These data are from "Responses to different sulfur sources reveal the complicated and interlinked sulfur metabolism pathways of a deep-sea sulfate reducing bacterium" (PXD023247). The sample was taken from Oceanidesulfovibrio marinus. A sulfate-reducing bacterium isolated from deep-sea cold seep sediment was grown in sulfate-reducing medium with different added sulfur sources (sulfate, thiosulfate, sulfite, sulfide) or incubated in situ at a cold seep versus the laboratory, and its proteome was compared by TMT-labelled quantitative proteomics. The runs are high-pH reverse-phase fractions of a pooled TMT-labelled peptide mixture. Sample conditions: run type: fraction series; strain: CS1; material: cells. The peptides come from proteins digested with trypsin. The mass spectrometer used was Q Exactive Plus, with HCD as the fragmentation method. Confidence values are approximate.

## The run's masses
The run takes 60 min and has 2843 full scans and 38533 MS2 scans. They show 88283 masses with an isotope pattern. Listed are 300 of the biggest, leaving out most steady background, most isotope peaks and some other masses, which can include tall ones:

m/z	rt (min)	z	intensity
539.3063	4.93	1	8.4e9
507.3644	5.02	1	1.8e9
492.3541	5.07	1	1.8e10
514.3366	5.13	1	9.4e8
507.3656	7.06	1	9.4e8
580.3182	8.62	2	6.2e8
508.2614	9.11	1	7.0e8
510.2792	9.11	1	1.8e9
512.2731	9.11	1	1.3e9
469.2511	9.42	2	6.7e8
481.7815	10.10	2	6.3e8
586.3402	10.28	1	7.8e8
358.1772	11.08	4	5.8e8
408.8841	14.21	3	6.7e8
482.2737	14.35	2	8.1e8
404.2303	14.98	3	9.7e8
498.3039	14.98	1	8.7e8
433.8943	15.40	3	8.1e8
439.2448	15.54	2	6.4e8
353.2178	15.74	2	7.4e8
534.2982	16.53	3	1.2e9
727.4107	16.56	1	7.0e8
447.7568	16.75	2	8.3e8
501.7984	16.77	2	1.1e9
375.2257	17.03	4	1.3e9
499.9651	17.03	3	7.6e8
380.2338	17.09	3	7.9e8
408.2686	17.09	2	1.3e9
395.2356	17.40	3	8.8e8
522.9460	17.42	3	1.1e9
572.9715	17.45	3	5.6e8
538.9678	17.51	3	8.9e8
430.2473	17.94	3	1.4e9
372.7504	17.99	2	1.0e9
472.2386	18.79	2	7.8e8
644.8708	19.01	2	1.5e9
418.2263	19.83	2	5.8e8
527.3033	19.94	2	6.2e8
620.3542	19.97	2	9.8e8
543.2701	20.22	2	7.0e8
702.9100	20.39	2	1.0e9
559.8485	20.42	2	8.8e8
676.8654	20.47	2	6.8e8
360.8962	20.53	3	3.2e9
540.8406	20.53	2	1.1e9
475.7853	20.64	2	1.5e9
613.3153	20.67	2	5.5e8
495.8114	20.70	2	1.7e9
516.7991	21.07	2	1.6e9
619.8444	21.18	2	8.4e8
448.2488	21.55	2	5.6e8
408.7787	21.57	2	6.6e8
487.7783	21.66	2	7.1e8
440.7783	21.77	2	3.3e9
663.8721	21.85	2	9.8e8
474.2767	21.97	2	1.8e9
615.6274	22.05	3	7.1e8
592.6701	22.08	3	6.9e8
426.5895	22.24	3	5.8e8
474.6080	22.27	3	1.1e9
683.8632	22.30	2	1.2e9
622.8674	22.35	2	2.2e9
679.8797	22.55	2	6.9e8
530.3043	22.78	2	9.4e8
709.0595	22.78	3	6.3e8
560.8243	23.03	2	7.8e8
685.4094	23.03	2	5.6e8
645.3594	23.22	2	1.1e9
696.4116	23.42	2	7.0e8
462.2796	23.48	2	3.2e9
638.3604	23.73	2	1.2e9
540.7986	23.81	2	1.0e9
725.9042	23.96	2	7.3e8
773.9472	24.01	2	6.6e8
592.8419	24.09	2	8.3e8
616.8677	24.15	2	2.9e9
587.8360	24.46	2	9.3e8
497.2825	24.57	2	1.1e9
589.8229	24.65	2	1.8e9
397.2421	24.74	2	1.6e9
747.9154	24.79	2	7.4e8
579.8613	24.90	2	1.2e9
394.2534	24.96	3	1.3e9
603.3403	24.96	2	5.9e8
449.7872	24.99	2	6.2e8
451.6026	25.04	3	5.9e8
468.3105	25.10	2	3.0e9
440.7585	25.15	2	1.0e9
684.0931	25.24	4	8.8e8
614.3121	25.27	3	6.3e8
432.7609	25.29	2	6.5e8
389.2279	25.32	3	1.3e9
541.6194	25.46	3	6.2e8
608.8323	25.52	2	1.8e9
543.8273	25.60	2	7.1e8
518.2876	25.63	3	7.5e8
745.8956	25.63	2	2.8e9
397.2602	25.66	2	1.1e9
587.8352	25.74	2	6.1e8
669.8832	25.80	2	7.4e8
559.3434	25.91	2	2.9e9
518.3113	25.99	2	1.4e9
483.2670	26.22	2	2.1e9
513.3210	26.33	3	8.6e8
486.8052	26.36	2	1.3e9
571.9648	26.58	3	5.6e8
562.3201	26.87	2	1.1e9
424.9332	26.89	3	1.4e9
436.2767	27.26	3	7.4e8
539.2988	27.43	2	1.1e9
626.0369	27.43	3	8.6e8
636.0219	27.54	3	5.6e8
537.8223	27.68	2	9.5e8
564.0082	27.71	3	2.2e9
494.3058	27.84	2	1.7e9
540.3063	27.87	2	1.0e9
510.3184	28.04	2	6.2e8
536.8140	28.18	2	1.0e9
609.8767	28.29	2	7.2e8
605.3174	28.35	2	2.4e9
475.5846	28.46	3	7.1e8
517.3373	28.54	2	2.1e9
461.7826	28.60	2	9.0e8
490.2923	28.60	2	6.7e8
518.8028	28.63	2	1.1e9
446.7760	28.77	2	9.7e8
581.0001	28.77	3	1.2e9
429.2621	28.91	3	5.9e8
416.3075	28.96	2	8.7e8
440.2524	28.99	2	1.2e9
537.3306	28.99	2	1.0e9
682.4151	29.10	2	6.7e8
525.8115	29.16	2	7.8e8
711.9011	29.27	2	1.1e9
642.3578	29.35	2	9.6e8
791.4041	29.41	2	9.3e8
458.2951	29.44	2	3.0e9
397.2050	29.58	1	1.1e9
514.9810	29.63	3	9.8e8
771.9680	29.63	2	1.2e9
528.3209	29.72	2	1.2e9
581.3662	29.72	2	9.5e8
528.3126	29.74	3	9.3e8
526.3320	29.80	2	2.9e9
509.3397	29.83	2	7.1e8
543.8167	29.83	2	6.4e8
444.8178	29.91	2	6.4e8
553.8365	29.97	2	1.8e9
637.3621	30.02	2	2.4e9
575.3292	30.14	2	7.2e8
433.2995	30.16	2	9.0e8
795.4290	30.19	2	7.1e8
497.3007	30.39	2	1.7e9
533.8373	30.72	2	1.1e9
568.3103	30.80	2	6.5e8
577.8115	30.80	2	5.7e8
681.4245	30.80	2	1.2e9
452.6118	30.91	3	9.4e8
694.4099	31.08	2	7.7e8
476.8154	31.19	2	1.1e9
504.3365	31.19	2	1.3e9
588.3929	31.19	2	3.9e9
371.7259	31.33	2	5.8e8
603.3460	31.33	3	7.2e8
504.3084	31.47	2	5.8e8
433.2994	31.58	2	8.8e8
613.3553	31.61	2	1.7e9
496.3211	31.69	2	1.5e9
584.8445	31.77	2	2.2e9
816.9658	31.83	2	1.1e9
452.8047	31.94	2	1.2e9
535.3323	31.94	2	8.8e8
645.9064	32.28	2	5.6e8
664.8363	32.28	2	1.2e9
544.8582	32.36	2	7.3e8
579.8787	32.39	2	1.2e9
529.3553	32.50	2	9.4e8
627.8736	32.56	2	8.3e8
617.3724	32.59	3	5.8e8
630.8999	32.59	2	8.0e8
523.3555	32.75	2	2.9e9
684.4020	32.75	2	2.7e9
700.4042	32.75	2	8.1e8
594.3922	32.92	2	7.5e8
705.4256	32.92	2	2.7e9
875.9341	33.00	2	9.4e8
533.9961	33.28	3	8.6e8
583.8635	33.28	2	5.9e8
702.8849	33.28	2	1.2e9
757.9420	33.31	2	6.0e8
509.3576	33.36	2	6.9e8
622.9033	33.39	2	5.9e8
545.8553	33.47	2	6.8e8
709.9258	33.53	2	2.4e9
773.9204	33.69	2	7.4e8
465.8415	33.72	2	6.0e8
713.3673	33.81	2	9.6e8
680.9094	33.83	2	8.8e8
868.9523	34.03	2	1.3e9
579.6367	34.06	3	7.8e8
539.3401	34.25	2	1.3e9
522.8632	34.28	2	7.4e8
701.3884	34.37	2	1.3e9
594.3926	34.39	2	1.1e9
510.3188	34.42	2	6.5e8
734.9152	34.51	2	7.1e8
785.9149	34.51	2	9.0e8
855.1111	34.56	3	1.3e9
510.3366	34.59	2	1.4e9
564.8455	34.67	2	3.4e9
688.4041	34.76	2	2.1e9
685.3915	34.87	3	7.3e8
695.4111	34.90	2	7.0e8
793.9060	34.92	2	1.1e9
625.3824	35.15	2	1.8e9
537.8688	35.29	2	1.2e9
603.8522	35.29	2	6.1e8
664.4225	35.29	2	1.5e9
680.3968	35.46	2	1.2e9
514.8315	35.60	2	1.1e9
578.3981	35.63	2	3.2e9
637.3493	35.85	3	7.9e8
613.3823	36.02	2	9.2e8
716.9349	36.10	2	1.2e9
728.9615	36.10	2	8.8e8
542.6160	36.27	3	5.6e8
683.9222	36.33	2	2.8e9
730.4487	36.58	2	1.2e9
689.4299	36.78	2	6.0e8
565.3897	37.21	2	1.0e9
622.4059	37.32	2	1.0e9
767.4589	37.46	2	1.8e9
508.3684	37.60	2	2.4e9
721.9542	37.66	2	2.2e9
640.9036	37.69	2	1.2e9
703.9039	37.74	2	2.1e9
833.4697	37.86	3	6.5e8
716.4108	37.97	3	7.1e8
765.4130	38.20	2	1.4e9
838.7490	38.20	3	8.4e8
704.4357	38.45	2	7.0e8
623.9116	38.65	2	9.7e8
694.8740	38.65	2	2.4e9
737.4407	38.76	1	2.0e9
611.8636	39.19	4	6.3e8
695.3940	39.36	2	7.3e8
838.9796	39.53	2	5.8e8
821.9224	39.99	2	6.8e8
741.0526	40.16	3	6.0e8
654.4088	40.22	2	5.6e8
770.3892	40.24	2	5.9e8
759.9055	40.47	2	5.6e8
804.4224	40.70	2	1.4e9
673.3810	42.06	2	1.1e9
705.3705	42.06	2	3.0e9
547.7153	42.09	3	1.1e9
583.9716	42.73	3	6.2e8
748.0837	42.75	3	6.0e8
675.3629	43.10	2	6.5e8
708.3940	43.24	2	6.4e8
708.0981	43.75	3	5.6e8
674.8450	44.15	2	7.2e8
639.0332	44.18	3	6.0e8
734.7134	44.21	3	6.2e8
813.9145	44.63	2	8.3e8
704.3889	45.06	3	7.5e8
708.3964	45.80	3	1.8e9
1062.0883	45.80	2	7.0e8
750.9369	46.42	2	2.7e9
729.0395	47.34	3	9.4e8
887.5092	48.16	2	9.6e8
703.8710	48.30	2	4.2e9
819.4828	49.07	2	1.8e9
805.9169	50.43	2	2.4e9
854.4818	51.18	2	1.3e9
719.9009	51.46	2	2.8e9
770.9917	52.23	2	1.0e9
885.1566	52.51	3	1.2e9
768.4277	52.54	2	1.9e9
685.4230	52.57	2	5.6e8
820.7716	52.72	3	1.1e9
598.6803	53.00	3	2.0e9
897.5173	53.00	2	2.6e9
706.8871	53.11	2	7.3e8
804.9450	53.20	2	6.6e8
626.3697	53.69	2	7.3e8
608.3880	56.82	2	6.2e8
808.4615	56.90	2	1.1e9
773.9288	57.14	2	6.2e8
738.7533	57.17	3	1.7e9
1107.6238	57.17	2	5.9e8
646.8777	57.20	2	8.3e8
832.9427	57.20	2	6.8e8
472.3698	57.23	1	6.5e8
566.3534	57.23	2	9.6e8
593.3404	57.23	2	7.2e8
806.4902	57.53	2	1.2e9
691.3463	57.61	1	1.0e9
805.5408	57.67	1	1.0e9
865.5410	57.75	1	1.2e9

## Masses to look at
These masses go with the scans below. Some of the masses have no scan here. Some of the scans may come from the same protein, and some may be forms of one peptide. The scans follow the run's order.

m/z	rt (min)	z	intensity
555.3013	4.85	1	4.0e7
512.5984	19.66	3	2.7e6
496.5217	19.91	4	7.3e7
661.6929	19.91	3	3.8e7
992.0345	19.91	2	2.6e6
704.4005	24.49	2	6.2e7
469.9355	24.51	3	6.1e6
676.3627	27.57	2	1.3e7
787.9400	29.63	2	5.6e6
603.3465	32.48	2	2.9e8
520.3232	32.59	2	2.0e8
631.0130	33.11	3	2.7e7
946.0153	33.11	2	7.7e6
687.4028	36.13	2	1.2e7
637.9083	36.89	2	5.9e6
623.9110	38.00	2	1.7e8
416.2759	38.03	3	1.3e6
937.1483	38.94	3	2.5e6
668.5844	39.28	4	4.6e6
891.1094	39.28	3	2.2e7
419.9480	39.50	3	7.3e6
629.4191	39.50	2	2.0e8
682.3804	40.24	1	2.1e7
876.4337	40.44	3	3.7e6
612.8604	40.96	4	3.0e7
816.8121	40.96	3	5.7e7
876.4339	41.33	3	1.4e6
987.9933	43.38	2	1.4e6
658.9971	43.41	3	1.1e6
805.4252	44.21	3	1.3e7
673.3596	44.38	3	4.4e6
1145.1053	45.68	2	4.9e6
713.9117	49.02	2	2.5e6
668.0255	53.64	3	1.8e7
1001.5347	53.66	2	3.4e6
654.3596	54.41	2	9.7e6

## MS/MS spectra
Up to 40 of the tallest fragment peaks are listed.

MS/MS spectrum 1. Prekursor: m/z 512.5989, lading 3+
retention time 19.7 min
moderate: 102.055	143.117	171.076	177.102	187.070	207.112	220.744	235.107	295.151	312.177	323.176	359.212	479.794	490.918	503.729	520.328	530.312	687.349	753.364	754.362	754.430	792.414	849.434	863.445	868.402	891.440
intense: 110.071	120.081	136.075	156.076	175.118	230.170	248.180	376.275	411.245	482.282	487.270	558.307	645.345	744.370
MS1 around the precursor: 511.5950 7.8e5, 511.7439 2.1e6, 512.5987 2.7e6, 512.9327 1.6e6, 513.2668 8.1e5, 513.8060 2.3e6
Top candidate: [TMT6plex]-EQAQ[Deamidated]GFYAVHR (high, 99%)
Protein: Nucleoside diphosphate kinase (ndk, A0A6P1ZEC6)
Interpreted peaks:
  175.118 y1
  312.177 y2
  411.245 y3
  482.282 y4
  645.345 y5
  323.176 y5^2
  792.414 y6
  849.434 y7
  359.212 b1
  487.270 b2
  558.307 b3
  687.349 b4
  744.370 b5
  891.440 b6
  295.151 y2-17
  530.312 a3
  863.445 a6
  187.070 Q[Deamidated]G internal
  207.112 YA-28 internal
  235.107 YA internal
  102.055 imm(E)
  110.071 imm(H)
  120.081 imm(F)
  136.075 imm(Y)
  230.170 whole tag

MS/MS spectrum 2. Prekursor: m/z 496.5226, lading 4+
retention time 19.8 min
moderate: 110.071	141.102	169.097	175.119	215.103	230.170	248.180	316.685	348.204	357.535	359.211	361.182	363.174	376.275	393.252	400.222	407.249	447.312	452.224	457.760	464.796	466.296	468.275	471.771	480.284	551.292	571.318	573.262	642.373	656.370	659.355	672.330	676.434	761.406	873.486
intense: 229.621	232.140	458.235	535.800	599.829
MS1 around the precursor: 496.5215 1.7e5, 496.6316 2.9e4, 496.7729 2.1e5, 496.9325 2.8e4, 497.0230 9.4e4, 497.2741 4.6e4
Top candidate: [TMT6plex]-VHPLHEQAGIVDPEGR (high, 99%)
Protein: ABC transporter substrate-binding protein (E8L03_11720, A0ABX6NG55)
Interpreted peaks:
  175.119 y1
  232.140 y2
  361.182 y3
  458.235 y4
  229.621 y4^2
  573.262 y5
  672.330 y6
  466.296 b2
  676.434 b4
  407.249 b5^2
  471.771 b6^2
  535.800 b7^2
  357.535 b7^3
  571.318 b8^2
  599.829 b9^2
  400.222 b9^3
  656.370 b10^2
  215.103 VD internal
  348.204 HPL internal
  110.071 imm(H)
  230.170 whole tag

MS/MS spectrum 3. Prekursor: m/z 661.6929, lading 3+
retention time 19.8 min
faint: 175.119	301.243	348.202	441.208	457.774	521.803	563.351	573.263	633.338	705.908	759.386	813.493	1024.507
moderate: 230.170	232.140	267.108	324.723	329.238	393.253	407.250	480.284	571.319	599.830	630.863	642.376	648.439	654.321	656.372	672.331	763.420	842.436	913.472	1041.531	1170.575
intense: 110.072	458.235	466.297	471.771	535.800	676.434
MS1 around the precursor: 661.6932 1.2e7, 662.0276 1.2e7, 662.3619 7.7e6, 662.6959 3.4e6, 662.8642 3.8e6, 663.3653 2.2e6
Same neutral mass as scan 2, in a different charge state and at about the same time. Recurring here: that scan's b8^2, b9^2, b10^2, y1, y2, y4, y5 and y6.
Top candidate: [TMT6plex]-VHPLHEQAGIVDPEGR (high, 99%)
Protein: ABC transporter substrate-binding protein (E8L03_11720, A0ABX6NG55)
Interpreted peaks:
  175.119 y1
  232.140 y2
  458.235 y4
  573.263 y5
  672.331 y6
  842.436 y8
  913.472 y9
  1041.531 y10
  1170.575 y11
  654.321 y12^2
  759.386 y14^2
  329.238 b1
  466.297 b2
  563.351 b3
  676.434 b4
  813.493 b5
  407.250 b5^2
  471.771 b6^2
  535.800 b7^2
  571.319 b8^2
  599.830 b9^2
  656.372 b10^2
  705.908 b11^2
  763.420 b12^2
  441.208 y4-17
  1024.507 y10-17
  301.243 a1
  648.439 a4
  267.108 HE internal
  348.202 HPL internal
  110.072 imm(H)
  230.170 whole tag

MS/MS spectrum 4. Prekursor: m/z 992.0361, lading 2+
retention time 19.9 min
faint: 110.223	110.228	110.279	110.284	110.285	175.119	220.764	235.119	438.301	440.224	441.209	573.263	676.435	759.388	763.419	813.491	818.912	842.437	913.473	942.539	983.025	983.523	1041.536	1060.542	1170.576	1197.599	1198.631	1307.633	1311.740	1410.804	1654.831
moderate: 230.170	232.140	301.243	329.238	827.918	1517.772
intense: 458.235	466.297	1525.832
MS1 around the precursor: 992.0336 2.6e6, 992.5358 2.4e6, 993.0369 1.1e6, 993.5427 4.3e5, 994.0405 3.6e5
Same neutral mass as scan 3, at another charge and at about the same time. Shared peaks include scan 3's y2, y4, y5, y8, y9, y10, y11 and y14^2.
Top candidate: [TMT6plex]-VHPLHEQAGIVDPEGR (high, 99%)
Protein: ABC transporter substrate-binding protein (E8L03_11720, A0ABX6NG55)
Interpreted peaks:
  175.119 y1
  232.140 y2
  458.235 y4
  573.263 y5
  842.437 y8
  913.473 y9
  1041.536 y10
  1170.576 y11
  1307.633 y12
  1517.772 y14
  759.388 y14^2
  1654.831 y15
  827.918 y15^2
  329.238 b1
  466.297 b2
  676.435 b4
  813.491 b5
  942.539 b6
  1311.740 b10
  1410.804 b11
  1525.832 b12
  763.419 b12^2
  440.224 y4-18
  441.209 y4-17
  818.912 y15-18^2
  301.243 a1
  438.301 a2
  983.025 prec-18^2
  983.523 prec-17^2
  235.119 HP internal
  230.170 whole tag

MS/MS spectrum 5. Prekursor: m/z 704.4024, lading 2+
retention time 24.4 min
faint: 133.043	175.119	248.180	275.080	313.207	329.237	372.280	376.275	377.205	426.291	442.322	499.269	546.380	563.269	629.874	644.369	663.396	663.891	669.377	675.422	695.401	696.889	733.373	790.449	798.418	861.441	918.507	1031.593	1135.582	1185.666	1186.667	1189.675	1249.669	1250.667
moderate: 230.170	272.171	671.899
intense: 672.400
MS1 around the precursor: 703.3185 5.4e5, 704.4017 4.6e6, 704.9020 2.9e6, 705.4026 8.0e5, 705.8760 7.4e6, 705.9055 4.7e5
Top candidate: [TMT6plex]-M[Oxidation]IQDEGLK[TMT6plex] (fairly high, 90%)
Protein: Nucleoside diphosphate kinase (ndk, A0A6P1ZEC6)
Interpreted peaks:
  376.275 y1
  546.380 y3
  675.422 y4
  790.449 y5
  918.507 y6
  1031.593 y7
  377.205 b1
  733.373 b4
  426.291 b2-64
  669.377 b4-64
  798.418 b5-64
  672.400 prec-64^2
  230.170 whole tag

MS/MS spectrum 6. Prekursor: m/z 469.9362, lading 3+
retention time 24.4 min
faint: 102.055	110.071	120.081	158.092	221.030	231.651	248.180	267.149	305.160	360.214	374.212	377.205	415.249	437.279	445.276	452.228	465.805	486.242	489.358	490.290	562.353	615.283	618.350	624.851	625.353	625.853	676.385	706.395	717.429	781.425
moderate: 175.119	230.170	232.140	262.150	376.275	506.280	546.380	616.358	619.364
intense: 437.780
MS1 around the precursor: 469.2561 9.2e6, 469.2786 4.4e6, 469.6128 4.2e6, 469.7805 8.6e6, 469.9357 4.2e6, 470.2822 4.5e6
The same neutral mass as scan 5, at another charge and at about the same time. Shared peaks include scan 5's b1, y1 and y3.
Top candidate: [TMT6plex]-M[Oxidation]IQDEGLK[TMT6plex] (fairly high, 90%)
Protein: Nucleoside diphosphate kinase (ndk, A0A6P1ZEC6)
Interpreted peaks:
  376.275 y1
  489.358 y2
  546.380 y3
  377.205 b1
  490.290 b2
  618.350 b3
  102.055 imm(E)
  230.170 whole tag

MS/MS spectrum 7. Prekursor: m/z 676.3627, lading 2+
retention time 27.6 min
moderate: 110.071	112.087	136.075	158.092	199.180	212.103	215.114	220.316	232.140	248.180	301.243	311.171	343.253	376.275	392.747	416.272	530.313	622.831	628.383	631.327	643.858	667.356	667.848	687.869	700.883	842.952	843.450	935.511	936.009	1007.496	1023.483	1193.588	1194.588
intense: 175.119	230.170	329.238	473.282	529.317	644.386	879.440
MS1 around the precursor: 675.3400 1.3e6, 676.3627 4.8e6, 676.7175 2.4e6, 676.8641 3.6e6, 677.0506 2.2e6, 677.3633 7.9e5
Top candidate: [TMT6plex]-VSNFSDAGLGR (high, 99%)
Protein: 4Fe-4S dicluster domain-containing protein (E8L03_09710, A0ABX6NF03)
Interpreted peaks:
  175.119 y1
  232.140 y2
  473.282 y5
  1023.483 y10
  329.238 b1
  416.272 b2
  530.313 b3
  879.440 b6
  1007.496 b8
  158.092 y1-17
  215.114 y2-17
  301.243 a1
  667.356 prec-18^2
  667.848 prec-17^2
  112.087 imm(R-17)
  230.170 whole tag

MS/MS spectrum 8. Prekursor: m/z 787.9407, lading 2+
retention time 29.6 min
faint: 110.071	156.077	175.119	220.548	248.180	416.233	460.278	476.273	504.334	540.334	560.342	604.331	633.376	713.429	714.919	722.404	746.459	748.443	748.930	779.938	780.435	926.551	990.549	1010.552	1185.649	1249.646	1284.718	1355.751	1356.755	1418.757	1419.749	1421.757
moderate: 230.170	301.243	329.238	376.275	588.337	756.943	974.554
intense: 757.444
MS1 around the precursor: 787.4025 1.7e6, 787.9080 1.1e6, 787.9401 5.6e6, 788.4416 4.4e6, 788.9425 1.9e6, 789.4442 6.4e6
Top candidate: [TMT6plex]-GVSVAEQLTQASR (low, 60%)
Protein: Radical SAM protein (E8L03_08915, A0ABX6NEK9), if the peptide is right
Interpreted peaks:
  175.119 y1
  230.170 whole tag

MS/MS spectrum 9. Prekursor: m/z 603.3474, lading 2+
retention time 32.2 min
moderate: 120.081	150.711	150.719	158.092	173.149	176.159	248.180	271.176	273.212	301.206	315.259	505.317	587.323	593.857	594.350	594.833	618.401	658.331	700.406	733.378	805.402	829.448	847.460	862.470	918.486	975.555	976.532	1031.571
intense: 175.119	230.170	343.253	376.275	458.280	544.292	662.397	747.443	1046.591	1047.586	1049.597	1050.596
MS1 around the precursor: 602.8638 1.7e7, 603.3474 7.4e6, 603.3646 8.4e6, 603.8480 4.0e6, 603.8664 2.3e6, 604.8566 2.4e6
Top candidate: [TMT6plex]-AQDNFLLR (high, 99%)
Protein: NYN domain-containing protein (DQK91_09150, A0A6P1ZKG8)
Interpreted peaks:
  175.119 y1
  662.397 y5
  301.206 b1
  544.292 b3
  658.331 b4
  805.402 b5
  918.486 b6
  1031.571 b7
  158.092 y1-17
  271.176 y2-17
  273.212 a1
  594.833 prec-17^2
  120.081 imm(F)
  230.170 whole tag

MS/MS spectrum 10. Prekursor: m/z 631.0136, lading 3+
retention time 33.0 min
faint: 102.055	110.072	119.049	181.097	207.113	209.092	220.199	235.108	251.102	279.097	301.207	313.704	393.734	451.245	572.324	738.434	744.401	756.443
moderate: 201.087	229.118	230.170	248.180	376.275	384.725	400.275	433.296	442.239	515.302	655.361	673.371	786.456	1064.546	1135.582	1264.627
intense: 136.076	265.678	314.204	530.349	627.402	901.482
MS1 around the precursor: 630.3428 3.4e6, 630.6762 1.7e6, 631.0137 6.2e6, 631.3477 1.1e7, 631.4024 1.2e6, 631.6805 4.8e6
Top candidate: [TMT6plex]-AVDGTLDYAEPPGK[TMT6plex] (high, 99%)
Protein: YbhB/YbcL family Raf kinase inhibitor-like protein (E8L03_00300, A0ABX6NBJ6)
Interpreted peaks:
  376.275 y1
  433.296 y2
  530.349 y3
  265.678 y3^2
  627.402 y4
  314.204 y4^2
  756.443 y5
  301.207 b1
  400.275 b2
  515.302 b3
  572.324 b4
  673.371 b5
  786.456 b6
  901.482 b7
  1064.546 b8
  1135.582 b9
  1264.627 b10
  738.434 y5-18
  655.361 b5-18
  201.087 AE internal
  207.113 YA-28 internal
  229.118 LD internal
  235.108 YA internal
  251.102 DY-28 internal
  279.097 DY internal
  102.055 imm(E)
  136.076 imm(Y)
  230.170 whole tag

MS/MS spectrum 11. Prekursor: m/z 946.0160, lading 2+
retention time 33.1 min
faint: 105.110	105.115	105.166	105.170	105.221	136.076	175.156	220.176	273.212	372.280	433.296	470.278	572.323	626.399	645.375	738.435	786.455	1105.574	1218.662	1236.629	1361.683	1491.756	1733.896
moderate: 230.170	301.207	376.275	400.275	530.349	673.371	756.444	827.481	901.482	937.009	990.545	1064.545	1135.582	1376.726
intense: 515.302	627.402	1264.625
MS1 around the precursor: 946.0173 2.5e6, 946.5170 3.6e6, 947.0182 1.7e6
The same neutral mass as scan 10, at another charge and at about the same time. Shared peaks include that scan's b8, b9, b10, y1, y2, y3, y4 and y5.
Top candidate: [TMT6plex]-AVDGTLDYAEPPGK[TMT6plex] (high, 99%)
Protein: YbhB/YbcL family Raf kinase inhibitor-like protein (E8L03_00300, A0ABX6NBJ6)
Interpreted peaks:
  376.275 y1
  433.296 y2
  530.349 y3
  627.402 y4
  756.444 y5
  827.481 y6
  990.545 y7
  1105.574 y8
  1218.662 y9
  1376.726 y11
  1491.756 y12
  301.207 b1
  400.275 b2
  515.302 b3
  572.323 b4
  673.371 b5
  786.455 b6
  901.482 b7
  1064.545 b8
  1135.582 b9
  1264.625 b10
  1361.683 b11
  738.435 y5-18
  273.212 a1
  372.280 a2
  645.375 a5
  1236.629 a10
  937.009 prec-18^2
  136.076 imm(Y)
  230.170 whole tag

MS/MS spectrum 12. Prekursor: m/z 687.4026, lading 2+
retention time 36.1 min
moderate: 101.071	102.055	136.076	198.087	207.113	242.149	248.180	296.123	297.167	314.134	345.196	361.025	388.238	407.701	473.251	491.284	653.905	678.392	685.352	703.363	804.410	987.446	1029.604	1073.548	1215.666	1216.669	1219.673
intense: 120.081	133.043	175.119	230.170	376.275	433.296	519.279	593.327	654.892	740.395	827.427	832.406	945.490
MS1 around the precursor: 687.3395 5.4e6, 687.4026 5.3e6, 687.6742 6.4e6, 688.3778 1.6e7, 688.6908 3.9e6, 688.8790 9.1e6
Top candidate: [TMT6plex]-DAGISVSQLVR (fairly high, 90%)
Protein: Uncharacterized protein (DQK91_01035, A0A6P1ZKR6)
Interpreted peaks:
  175.119 y1
  1029.604 y10
  345.196 b1
  473.251 b3
  388.238 a2
  678.392 prec-18^2
  101.071 imm(Q)
  230.170 whole tag
Looks chimeric with: [TMT6plex]-GTMPSELQC[Carbamidomethyl]SFC[Carbamidomethyl]GK[TMT6plex] [z=3] - y1 376.275, y2 433.296, b3 519.279, y3 593.327, b5 703.363, y4 740.395, y5 827.427, b6 832.406, b7 945.490, b8 1073.548

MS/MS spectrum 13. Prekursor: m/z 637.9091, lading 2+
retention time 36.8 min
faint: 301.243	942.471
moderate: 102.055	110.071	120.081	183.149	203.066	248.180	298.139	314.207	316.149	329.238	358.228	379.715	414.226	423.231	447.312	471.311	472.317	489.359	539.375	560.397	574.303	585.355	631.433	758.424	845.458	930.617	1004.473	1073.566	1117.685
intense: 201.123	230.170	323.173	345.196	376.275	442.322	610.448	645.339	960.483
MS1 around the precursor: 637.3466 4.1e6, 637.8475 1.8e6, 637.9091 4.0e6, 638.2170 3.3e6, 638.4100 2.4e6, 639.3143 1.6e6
Top candidate: [TMT6plex]-N[Deamidated]VTGAILK[TMT6plex] (low, 40%)
Protein: Nucleoside diphosphate kinase (ndk, A0A6P1ZEC6), if the peptide is right
Interpreted peaks:
  376.275 y1
  489.359 y2
  930.617 y7
  345.196 b1
  230.170 whole tag

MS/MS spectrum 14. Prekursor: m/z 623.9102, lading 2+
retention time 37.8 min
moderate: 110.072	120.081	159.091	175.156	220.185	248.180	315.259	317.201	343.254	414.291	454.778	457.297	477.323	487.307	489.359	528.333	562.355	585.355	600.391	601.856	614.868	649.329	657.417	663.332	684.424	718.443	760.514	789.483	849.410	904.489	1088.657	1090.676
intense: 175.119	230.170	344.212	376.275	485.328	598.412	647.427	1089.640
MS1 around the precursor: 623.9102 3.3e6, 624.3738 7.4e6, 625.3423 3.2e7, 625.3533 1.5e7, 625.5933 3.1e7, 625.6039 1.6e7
Top candidate: [TMT6plex]-SGLIGLTK[TMT6plex] (high, 99%)
Protein: 3-oxoacyl-[acyl-carrier-protein] reductase (fabG, A0ABX6NDE0)
Interpreted peaks:
  376.275 y1
  477.323 y2
  647.427 y4
  760.514 y5
  317.201 b1
  487.307 b3
  600.391 b4
  657.417 b5
  457.297 y7-17^2
  230.170 whole tag

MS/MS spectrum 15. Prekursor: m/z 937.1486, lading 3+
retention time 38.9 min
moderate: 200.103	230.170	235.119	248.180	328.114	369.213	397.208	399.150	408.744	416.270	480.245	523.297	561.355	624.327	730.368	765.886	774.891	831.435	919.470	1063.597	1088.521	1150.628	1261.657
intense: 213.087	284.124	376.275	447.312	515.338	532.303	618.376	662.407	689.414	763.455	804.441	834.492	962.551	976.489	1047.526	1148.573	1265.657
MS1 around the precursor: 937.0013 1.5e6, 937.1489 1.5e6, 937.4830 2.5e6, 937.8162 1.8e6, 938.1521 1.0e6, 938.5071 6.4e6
Top candidate: [TMT6plex]-SVVFTAQTSDPDALTAGDDAGNAK[TMT6plex] (high, 99%)
Protein: NUDIX hydrolase (E8L03_00775, A0ABX6NBT5)
Interpreted peaks:
  376.275 y1
  447.312 y2
  561.355 y3
  618.376 y4
  689.414 y5
  804.441 y6
  919.470 y7
  976.489 y8
  1047.526 y9
  1148.573 y10
  1261.657 y11
  416.270 b2
  515.338 b3
  662.407 b4
  763.455 b5
  834.492 b6
  962.551 b7
  1063.597 b8
  1150.628 b9
  1265.657 b10
  200.103 AQ internal
  213.087 DP internal
  284.124 PDA internal
  328.114 DPD internal
  397.208 PDAL internal
  399.150 DPDA internal
  230.170 whole tag

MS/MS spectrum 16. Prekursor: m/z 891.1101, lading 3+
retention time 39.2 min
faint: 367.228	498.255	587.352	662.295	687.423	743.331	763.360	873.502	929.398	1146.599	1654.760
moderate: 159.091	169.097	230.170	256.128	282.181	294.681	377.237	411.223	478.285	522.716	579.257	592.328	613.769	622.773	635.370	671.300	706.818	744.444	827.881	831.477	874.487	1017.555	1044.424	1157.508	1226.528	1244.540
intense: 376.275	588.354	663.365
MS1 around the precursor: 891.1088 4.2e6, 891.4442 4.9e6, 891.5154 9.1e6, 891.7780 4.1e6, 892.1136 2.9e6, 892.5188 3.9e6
Top candidate: [TMT6plex]-HTC[Carbamidomethyl]DGEDISPALEWSGVPDK[TMT6plex] (high, 99%)
Protein: YbhB/YbcL family Raf kinase inhibitor-like protein (E8L03_00300, A0ABX6NBJ6)
Interpreted peaks:
  376.275 y1
  588.354 y3
  294.681 y3^2
  687.423 y4
  744.444 y5
  831.477 y6
  1017.555 y7
  1146.599 y8
  367.228 b1
  743.331 b4
  929.398 b6
  1044.424 b7
  522.716 b7^2
  1157.508 b8
  579.257 b8^2
  1244.540 b9
  622.773 b9^2
  671.300 b10^2
  706.818 b11^2
  763.360 b12^2
  1654.760 b13
  827.881 b13^2
  1226.528 b9-18
  613.769 b9-18^2
  662.295 b10-18^2
  169.097 PA internal
  256.128 SPA internal
  282.181 PAL internal
  411.223 PALE internal
  159.091 imm(W)
  230.170 whole tag

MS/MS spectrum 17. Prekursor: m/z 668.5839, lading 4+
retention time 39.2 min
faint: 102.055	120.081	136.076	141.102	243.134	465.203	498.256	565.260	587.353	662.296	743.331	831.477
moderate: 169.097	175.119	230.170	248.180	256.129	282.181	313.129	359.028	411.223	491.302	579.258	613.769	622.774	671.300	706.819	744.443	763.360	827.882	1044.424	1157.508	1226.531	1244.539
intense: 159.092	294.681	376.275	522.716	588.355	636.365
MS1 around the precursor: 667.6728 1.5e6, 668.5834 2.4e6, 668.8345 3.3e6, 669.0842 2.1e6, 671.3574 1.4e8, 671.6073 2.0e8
The same neutral mass as scan 16, at another charge and at about the same time. The peaks in common include scan 16's b11^2, b12^2, b13^2, y1, y3, y3^2, y5 and y6.
Top candidate: [TMT6plex]-HTC[Carbamidomethyl]DGEDISPALEWSGVPDK[TMT6plex] (high, 99%)
Protein: YbhB/YbcL family Raf kinase inhibitor-like protein (E8L03_00300, A0ABX6NBJ6)
Interpreted peaks:
  376.275 y1
  491.302 y2
  588.355 y3
  294.681 y3^2
  744.443 y5
  831.477 y6
  743.331 b4
  465.203 b6^2
  1044.424 b7
  522.716 b7^2
  1157.508 b8
  579.258 b8^2
  1244.539 b9
  622.774 b9^2
  671.300 b10^2
  706.819 b11^2
  763.360 b12^2
  827.882 b13^2
  1226.531 b9-18
  613.769 b9-18^2
  662.296 b10-18^2
  141.102 PA-28 internal
  169.097 PA internal
  243.134 LE internal
  256.129 SPA internal
  282.181 PAL internal
  411.223 PALE internal
  102.055 imm(E)
  159.092 imm(W)
  230.170 whole tag

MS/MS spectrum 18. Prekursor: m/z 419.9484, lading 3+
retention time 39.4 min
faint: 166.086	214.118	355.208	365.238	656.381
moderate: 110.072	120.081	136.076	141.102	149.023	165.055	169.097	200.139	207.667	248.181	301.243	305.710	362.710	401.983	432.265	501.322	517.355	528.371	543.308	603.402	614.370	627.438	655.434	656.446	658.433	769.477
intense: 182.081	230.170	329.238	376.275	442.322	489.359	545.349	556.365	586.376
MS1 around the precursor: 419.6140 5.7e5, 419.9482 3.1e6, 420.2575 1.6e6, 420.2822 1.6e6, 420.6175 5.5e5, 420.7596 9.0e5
Top candidate: [TMT6plex]-VINVNLK[TMT6plex] (high, 99%)
Protein: 3-oxoacyl-[acyl-carrier-protein] reductase (fabG, A0ABX6NDE0)
Interpreted peaks:
  376.275 y1
  489.359 y2
  603.402 y3
  329.238 b1
  442.322 b2
  556.365 b3
  655.434 b4
  769.477 b5
  586.376 y3-17
  301.243 a1
  528.371 a3
  627.438 a4
  214.118 NV internal
  230.170 whole tag

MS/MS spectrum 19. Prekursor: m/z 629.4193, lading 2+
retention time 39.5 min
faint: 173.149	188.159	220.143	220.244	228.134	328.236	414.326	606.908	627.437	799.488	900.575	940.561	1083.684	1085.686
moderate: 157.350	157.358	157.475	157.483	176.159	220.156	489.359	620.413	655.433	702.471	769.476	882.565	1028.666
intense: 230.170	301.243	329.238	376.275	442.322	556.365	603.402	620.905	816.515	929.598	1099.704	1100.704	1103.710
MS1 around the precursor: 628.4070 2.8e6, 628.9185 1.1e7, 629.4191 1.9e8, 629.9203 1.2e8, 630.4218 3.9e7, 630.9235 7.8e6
The same neutral mass as scan 18, in a different charge state and at about the same time. Recurring here: that scan's b1, b2, b3, b4, b5, y1, y2 and y3.
Top candidate: [TMT6plex]-VINVNLK[TMT6plex] (high, 99%)
Protein: 3-oxoacyl-[acyl-carrier-protein] reductase (fabG, A0ABX6NDE0)
Interpreted peaks:
  376.275 y1
  489.359 y2
  603.402 y3
  702.471 y4
  816.515 y5
  929.598 y6
  329.238 b1
  442.322 b2
  556.365 b3
  655.433 b4
  769.476 b5
  882.565 b6
  799.488 y5-17
  301.243 a1
  414.326 a2
  627.437 a4
  620.413 prec-18^2
  620.905 prec-17^2
  228.134 IN internal
  230.170 whole tag

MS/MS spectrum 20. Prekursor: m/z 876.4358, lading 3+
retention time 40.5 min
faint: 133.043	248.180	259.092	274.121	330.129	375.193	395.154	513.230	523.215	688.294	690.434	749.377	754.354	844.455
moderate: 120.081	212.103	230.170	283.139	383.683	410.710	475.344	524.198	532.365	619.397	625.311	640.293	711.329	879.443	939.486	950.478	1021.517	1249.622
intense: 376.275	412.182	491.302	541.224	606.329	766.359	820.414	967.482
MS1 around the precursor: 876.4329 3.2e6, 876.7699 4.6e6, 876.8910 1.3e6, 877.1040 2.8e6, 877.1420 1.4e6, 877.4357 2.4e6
Top candidate: [TMT6plex]-QYNNAFPNAEEVAAIC[Carbamidomethyl]N[Deamidated]DK[TMT6plex] (high, 99%)
Protein: NYN domain-containing protein (DQK91_09150, A0A6P1ZKG8)
Interpreted peaks:
  376.275 y1
  491.302 y2
  606.329 y3
  766.359 y4
  383.683 y4^2
  879.443 y5
  950.478 y6
  1021.517 y7
  749.377 b4
  820.414 b5
  967.482 b6
  1249.622 b9
  939.486 a6
  212.103 PN internal
  259.092 EE internal
  274.121 IC[Carbamidomethyl] internal
  283.139 PNA internal
  330.129 AEE internal
  412.182 PNAE internal
  541.224 PNAEE internal
  640.293 PNAEEV internal
  120.081 imm(F)
  133.043 imm(C(cam))
  230.170 whole tag

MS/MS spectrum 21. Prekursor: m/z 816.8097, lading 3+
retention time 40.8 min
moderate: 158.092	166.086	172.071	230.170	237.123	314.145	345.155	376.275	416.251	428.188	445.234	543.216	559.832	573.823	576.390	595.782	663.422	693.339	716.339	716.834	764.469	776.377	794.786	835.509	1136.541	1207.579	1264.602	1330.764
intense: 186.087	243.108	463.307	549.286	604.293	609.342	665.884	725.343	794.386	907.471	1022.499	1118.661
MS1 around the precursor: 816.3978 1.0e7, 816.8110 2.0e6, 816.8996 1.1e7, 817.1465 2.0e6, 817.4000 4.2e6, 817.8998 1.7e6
Top candidate: [TMT6plex]-K[TMT6plex]EDVSEALPSVATSLSK[TMT6plex] (high, 99%)
Protein: Acetoin utilization protein (DQK91_17245, A0A6P1ZGC8)
Interpreted peaks:
  376.275 y1
  463.307 y2
  576.390 y3
  663.422 y4
  764.469 y5
  835.509 y6
  1118.661 y9
  559.832 y9^2
  416.251 b3^2
  573.823 b6^2
  609.342 b7^2
  1330.764 b8
  665.884 b8^2
  230.170 whole tag

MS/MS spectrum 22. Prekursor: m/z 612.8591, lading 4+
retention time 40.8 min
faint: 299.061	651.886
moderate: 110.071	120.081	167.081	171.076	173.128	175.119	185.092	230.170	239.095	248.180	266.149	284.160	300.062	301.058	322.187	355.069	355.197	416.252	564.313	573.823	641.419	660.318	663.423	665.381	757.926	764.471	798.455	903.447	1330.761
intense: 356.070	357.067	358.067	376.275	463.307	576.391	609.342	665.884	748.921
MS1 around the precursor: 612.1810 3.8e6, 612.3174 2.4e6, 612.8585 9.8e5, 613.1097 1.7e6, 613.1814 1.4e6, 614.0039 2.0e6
The same neutral mass as scan 21, in a different charge state and at about the same time. Shared peaks include scan 21's b7^2, b8, b8^2, y1, y2, y3, y4 and y5.
Top candidate: [TMT6plex]-K[TMT6plex]EDVSEALPSVATSLSK[TMT6plex] (high, 99%)
Protein: Acetoin utilization protein (DQK91_17245, A0A6P1ZGC8)
Interpreted peaks:
  376.275 y1
  463.307 y2
  576.391 y3
  663.423 y4
  764.471 y5
  416.252 b3^2
  573.823 b6^2
  609.342 b7^2
  1330.761 b8
  665.884 b8^2
  757.926 b10^2
  748.921 b10-18^2
  798.455 b11-18^2
  167.081 PS-18 internal
  185.092 PS internal
  266.149 PSV-18 internal
  284.160 PSV internal
  355.197 PSVA internal
  230.170 whole tag

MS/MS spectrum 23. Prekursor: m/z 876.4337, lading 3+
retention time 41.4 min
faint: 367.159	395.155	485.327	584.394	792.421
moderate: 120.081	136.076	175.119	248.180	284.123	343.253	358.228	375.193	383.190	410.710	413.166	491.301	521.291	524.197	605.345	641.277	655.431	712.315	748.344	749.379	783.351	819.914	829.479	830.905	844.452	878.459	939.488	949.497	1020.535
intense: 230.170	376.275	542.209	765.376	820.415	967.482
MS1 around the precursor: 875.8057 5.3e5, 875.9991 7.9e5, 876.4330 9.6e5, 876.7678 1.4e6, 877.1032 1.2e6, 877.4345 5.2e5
Same precursor as scan 20. A modification may sit on another residue here, which would move the fragments between the two sites. Recurring here: scan 20's b4, b5, b6, y1 and y2.
Top candidate: [TMT6plex]-QYNNAFPN[Deamidated]AEEVAAIC[Carbamidomethyl]NDK[TMT6plex] (fairly high, 85%)
Protein: NYN domain-containing protein (DQK91_09150, A0A6P1ZKG8)
Interpreted peaks:
  376.275 y1
  491.301 y2
  605.345 y3
  765.376 y4
  383.190 y4^2
  878.459 y5
  949.497 y6
  1020.535 y7
  830.905 y13^2
  358.228 b1
  521.291 b2
  749.379 b4
  820.415 b5
  967.482 b6
  748.344 y4-17
  792.421 a5
  939.488 a6
  284.123 PN[Deamidated]A internal
  413.166 PN[Deamidated]AE internal
  542.209 PN[Deamidated]AEE internal
  641.277 PN[Deamidated]AEEV internal
  120.081 imm(F)
  136.076 imm(Y)
  230.170 whole tag

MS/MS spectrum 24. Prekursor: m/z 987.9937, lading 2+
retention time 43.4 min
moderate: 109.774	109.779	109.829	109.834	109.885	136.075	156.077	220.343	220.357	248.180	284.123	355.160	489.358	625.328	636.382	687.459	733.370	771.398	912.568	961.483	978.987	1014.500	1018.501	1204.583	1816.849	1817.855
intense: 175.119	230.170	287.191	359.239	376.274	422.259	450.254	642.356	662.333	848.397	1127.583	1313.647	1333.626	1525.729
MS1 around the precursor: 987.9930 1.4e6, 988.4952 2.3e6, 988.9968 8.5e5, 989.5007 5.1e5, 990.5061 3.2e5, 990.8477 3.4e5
Top candidate: [TMT6plex]-GYPDADLGWEPGEALR (high, 99%)
Protein: 4Fe-4S dicluster domain-containing protein (E8L03_09710, A0ABX6NF03)
Interpreted peaks:
  175.119 y1
  359.239 y3
  642.356 y6
  771.398 y7
  1014.500 y9
  1127.583 y10
  1313.647 y12
  1525.729 y14
  287.191 b1
  450.254 b2
  662.333 b4
  733.370 b5
  848.397 b6
  961.483 b7
  1018.501 b8
  1204.583 b9
  1333.626 b10
  625.328 y6-17
  422.259 a2
  978.987 prec-18^2
  284.123 PDA internal
  355.160 PGEA internal
  136.075 imm(Y)
  230.170 whole tag

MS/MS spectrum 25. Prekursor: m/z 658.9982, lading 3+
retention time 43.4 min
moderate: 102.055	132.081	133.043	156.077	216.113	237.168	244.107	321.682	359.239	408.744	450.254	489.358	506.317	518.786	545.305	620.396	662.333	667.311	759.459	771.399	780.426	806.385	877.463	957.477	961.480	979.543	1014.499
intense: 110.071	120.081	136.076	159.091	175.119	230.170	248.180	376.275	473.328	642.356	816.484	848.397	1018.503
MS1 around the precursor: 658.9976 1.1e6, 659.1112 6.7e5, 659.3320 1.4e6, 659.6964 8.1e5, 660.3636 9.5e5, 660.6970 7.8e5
Same neutral mass as scan 24, in a different charge state and at about the same time. Recurring here: scan 24's b6, b7, b8, y1, y3, y6, y7 and y9.
Top candidate: [TMT6plex]-GYPDADLGWEPGEALR (high, 99%)
Protein: 4Fe-4S dicluster domain-containing protein (E8L03_09710, A0ABX6NF03)
Interpreted peaks:
  175.119 y1
  359.239 y3
  545.305 y5
  642.356 y6
  321.682 y6^2
  771.399 y7
  957.477 y8
  1014.499 y9
  450.254 b2
  662.333 b4
  848.397 b6
  961.480 b7
  1018.503 b8
  216.113 GW-28 internal
  244.107 GW internal
  102.055 imm(E)
  136.076 imm(Y)
  159.091 imm(W)
  230.170 whole tag

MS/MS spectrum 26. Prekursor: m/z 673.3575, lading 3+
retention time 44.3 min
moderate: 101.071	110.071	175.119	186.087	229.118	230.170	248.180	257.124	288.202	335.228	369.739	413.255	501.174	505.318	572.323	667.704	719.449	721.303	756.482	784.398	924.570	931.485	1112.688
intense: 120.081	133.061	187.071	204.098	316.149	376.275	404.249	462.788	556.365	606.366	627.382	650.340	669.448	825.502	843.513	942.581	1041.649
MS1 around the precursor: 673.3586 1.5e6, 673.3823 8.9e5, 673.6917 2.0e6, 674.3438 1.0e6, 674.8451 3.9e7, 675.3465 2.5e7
Top candidate: [TMT6plex]-IVNISSVVAQM[Oxidation]GNAGQAN (high, 99%)
Protein: 3-oxoacyl-[acyl-carrier-protein] reductase (fabG, A0ABX6NDE0)
Interpreted peaks:
  133.061 y1
  204.098 y2
  556.365 b3
  669.448 b4
  756.482 b5
  843.513 b6
  942.581 b7
  1041.649 b8
  1112.688 b9
  186.087 y2-18
  187.071 y2-17
  825.502 b6-18
  924.570 b7-18
  257.124 AGQ internal
  101.071 imm(Q)
  230.170 whole tag

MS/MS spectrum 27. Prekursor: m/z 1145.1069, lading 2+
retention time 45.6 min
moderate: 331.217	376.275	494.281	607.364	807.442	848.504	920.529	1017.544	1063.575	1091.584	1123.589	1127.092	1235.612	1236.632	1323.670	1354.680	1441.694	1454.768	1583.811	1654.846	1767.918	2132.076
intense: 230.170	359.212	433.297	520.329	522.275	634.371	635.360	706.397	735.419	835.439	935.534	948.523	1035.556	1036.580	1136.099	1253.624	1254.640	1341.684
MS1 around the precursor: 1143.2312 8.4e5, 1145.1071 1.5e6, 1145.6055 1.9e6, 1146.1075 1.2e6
Top candidate: unidentified

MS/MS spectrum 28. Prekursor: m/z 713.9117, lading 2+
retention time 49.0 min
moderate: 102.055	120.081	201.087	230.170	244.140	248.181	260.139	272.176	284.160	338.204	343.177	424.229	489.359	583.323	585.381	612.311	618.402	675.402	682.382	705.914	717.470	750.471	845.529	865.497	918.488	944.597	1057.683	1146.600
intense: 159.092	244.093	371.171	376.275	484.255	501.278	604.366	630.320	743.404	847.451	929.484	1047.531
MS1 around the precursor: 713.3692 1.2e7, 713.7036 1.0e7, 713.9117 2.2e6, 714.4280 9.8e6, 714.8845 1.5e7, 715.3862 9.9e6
Top candidate: TSIFIDGGFLK[TMT6plex] (fairly high, 85%)
Protein: NYN domain-containing protein (DQK91_09150, A0A6P1ZKG8)
Interpreted peaks:
  376.275 y1
  489.359 y2
  750.471 y5
  865.497 y6
  284.160 b3-18
  120.081 imm(F)
  230.170 whole tag

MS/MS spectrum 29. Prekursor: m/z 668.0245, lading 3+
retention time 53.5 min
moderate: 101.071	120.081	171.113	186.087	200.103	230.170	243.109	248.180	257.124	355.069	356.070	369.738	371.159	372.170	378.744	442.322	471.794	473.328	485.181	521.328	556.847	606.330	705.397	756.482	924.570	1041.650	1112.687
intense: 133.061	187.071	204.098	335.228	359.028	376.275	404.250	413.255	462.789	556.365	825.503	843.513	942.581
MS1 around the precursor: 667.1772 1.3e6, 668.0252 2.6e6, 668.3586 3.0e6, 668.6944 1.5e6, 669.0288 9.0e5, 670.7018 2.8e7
Against scan 26, this peptide measures about 16.00 Da lighter. Shared peaks include that scan's b3, b5, b6, b7, b8, b9, y1 and y2.
Top candidate: [TMT6plex]-IVNISSVVAQMGNAGQAN (high, 99%)
Protein: 3-oxoacyl-[acyl-carrier-protein] reductase (fabG, A0ABX6NDE0)
Interpreted peaks:
  133.061 y1
  204.098 y2
  442.322 b2
  556.365 b3
  756.482 b5
  843.513 b6
  942.581 b7
  1041.650 b8
  1112.687 b9
  186.087 y2-18
  187.071 y2-17
  825.503 b6-18
  924.570 b7-18
  171.113 VA internal
  200.103 AQ internal
  243.109 GNA internal
  257.124 AGQ internal
  101.071 imm(Q)
  230.170 whole tag

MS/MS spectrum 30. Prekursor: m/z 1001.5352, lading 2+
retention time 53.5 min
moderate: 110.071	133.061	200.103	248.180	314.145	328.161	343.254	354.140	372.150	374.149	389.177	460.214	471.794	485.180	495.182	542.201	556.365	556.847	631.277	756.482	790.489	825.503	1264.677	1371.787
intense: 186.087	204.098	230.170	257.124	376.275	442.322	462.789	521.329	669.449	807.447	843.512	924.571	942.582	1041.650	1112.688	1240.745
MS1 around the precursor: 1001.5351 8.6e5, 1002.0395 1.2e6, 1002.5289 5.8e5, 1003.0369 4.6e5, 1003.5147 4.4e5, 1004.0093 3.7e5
The same neutral mass as scan 29, in a different charge state and at about the same time. Recurring here: that scan's b3, b5, b6, b7, b8, b9, y1 and y2.
Top candidate: [TMT6plex]-IVNISSVVAQMGNAGQAN (high, 99%)
Protein: 3-oxoacyl-[acyl-carrier-protein] reductase (fabG, A0ABX6NDE0)
Interpreted peaks:
  133.061 y1
  204.098 y2
  389.177 y4
  460.214 y5
  631.277 y7
  343.254 b1
  442.322 b2
  556.365 b3
  669.449 b4
  756.482 b5
  843.512 b6
  942.582 b7
  1041.650 b8
  1112.688 b9
  1240.745 b10
  1371.787 b11
  186.087 y2-18
  314.145 y3-18
  372.150 y4-17
  825.503 b6-18
  924.571 b7-18
  200.103 AQ internal
  257.124 AGQ internal
  328.161 AGQA internal
  374.149 MGNA internal
  230.170 whole tag

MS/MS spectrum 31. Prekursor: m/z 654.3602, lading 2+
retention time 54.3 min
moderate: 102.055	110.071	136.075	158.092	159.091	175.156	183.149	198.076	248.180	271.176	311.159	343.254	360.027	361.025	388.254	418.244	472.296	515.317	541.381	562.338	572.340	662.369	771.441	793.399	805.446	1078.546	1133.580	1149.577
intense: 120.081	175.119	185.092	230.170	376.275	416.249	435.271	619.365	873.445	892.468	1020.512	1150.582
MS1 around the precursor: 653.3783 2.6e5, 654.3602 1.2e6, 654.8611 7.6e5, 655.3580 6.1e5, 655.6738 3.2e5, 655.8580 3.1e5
Top candidate: [TMT6plex]-WVGWDFIR (high, 99%)
Protein: ABC transporter substrate-binding protein (E8L03_11720, A0ABX6NG55)
Interpreted peaks:
  175.119 y1
  435.271 y3
  793.399 y6
  892.468 y7
  416.249 b1
  515.317 b2
  572.340 b3
  873.445 b5
  1020.512 b6
  158.092 y1-17
  271.176 y2-17
  418.244 y3-17
  388.254 a1
  120.081 imm(F)
  159.091 imm(W)
  230.170 whole tag

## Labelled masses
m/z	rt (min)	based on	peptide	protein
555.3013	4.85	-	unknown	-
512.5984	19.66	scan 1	[TMT6plex]-EQAQ[Deamidated]GFYAVHR	ndk
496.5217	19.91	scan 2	[TMT6plex]-VHPLHEQAGIVDPEGR	ABC transporter substrate-binding protein (A0ABX6NG55)
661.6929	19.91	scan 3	[TMT6plex]-VHPLHEQAGIVDPEGR	ABC transporter substrate-binding protein (A0ABX6NG55)
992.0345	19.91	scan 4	[TMT6plex]-VHPLHEQAGIVDPEGR	ABC transporter substrate-binding protein (A0ABX6NG55)
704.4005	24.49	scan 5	[TMT6plex]-M[Oxidation]IQDEGLK[TMT6plex]	ndk
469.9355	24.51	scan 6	[TMT6plex]-M[Oxidation]IQDEGLK[TMT6plex]	ndk
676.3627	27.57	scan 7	[TMT6plex]-VSNFSDAGLGR	4Fe-4S dicluster domain-containing protein (A0ABX6NF03)
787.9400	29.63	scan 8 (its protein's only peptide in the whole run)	[TMT6plex]-GVSVAEQLTQASR (uncertain)	Radical SAM protein (A0ABX6NEK9), if the peptide is right (rests on one peptide)
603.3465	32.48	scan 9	[TMT6plex]-AQDNFLLR	NYN domain-containing protein (A0A6P1ZKG8)
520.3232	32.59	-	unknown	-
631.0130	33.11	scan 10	[TMT6plex]-AVDGTLDYAEPPGK[TMT6plex]	YbhB/YbcL family Raf kinase inhibitor-like protein (A0ABX6NBJ6)
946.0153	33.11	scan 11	[TMT6plex]-AVDGTLDYAEPPGK[TMT6plex]	YbhB/YbcL family Raf kinase inhibitor-like protein (A0ABX6NBJ6)
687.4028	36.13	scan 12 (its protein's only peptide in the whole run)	[TMT6plex]-DAGISVSQLVR	Uncharacterized protein (A0A6P1ZKR6) (rests on one peptide)
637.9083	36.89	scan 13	[TMT6plex]-N[Deamidated]VTGAILK[TMT6plex] (only a guess)	ndk, if the peptide is right
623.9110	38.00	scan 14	[TMT6plex]-SGLIGLTK[TMT6plex]	fabG
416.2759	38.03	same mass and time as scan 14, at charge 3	[TMT6plex]-SGLIGLTK[TMT6plex]	fabG
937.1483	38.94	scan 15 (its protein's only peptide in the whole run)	[TMT6plex]-SVVFTAQTSDPDALTAGDDAGNAK[TMT6plex]	NUDIX hydrolase (A0ABX6NBT5) (rests on one peptide)
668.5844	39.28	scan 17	[TMT6plex]-HTC[Carbamidomethyl]DGEDISPALEWSGVPDK[TMT6plex]	YbhB/YbcL family Raf kinase inhibitor-like protein (A0ABX6NBJ6)
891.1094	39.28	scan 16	[TMT6plex]-HTC[Carbamidomethyl]DGEDISPALEWSGVPDK[TMT6plex]	YbhB/YbcL family Raf kinase inhibitor-like protein (A0ABX6NBJ6)
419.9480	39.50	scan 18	[TMT6plex]-VINVNLK[TMT6plex]	fabG
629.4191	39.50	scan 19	[TMT6plex]-VINVNLK[TMT6plex]	fabG
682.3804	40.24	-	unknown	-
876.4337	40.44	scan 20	[TMT6plex]-QYNNAFPNAEEVAAIC[Carbamidomethyl]N[Deamidated]DK[TMT6plex]	NYN domain-containing protein (A0A6P1ZKG8)
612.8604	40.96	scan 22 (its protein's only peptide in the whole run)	[TMT6plex]-K[TMT6plex]EDVSEALPSVATSLSK[TMT6plex]	Acetoin utilization protein (A0A6P1ZGC8) (rests on one peptide)
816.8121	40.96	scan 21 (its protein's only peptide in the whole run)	[TMT6plex]-K[TMT6plex]EDVSEALPSVATSLSK[TMT6plex]	Acetoin utilization protein (A0A6P1ZGC8) (rests on one peptide)
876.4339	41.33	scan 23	[TMT6plex]-QYNNAFPN[Deamidated]AEEVAAIC[Carbamidomethyl]NDK[TMT6plex]	NYN domain-containing protein (A0A6P1ZKG8)
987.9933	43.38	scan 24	[TMT6plex]-GYPDADLGWEPGEALR	4Fe-4S dicluster domain-containing protein (A0ABX6NF03)
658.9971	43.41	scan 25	[TMT6plex]-GYPDADLGWEPGEALR	4Fe-4S dicluster domain-containing protein (A0ABX6NF03)
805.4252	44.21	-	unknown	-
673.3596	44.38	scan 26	[TMT6plex]-IVNISSVVAQM[Oxidation]GNAGQAN	fabG
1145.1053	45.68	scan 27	unknown	-
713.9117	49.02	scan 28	TSIFIDGGFLK[TMT6plex]	NYN domain-containing protein (A0A6P1ZKG8)
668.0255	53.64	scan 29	[TMT6plex]-IVNISSVVAQMGNAGQAN	fabG
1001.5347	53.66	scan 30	[TMT6plex]-IVNISSVVAQMGNAGQAN	fabG
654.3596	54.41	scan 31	[TMT6plex]-WVGWDFIR	ABC transporter substrate-binding protein (A0ABX6NG55)

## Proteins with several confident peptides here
- Scans 1, 5 and 6: 2 peptides of Nucleoside diphosphate kinase (ndk, A0A6P1ZEC6). These scans cover residues 25-32 and 44-54 of its 139 residues. Scan 13 may belong here too.
- Scans 2, 3, 4 and 31: 2 peptides of ABC transporter substrate-binding protein (E8L03_11720, A0ABX6NG55). These scans cover residues 118-133 and 308-315 of its 341 residues.
- Scans 7, 24 and 25: 2 peptides of 4Fe-4S dicluster domain-containing protein (E8L03_09710, A0ABX6NF03). These scans cover residues 154-164 and 251-266 of its 397 residues.
- Scans 9, 20, 23 and 28: 3 peptides of NYN domain-containing protein (DQK91_09150, A0A6P1ZKG8). These scans cover residues 47-57, 62-80 and 126-133 of its 251 residues.
- Scans 10, 11, 16 and 17: 2 peptides of YbhB/YbcL family Raf kinase inhibitor-like protein (E8L03_00300, A0ABX6NBJ6). These scans cover residues 20-39 and 116-129 of its 152 residues.
- Scans 14, 18, 19, 26, 29 and 30: 3 peptides of 3-oxoacyl-[acyl-carrier-protein] reductase (fabG, A0ABX6NDE0). These scans cover residues 110-116, 137-154 and 160-167 of its 247 residues.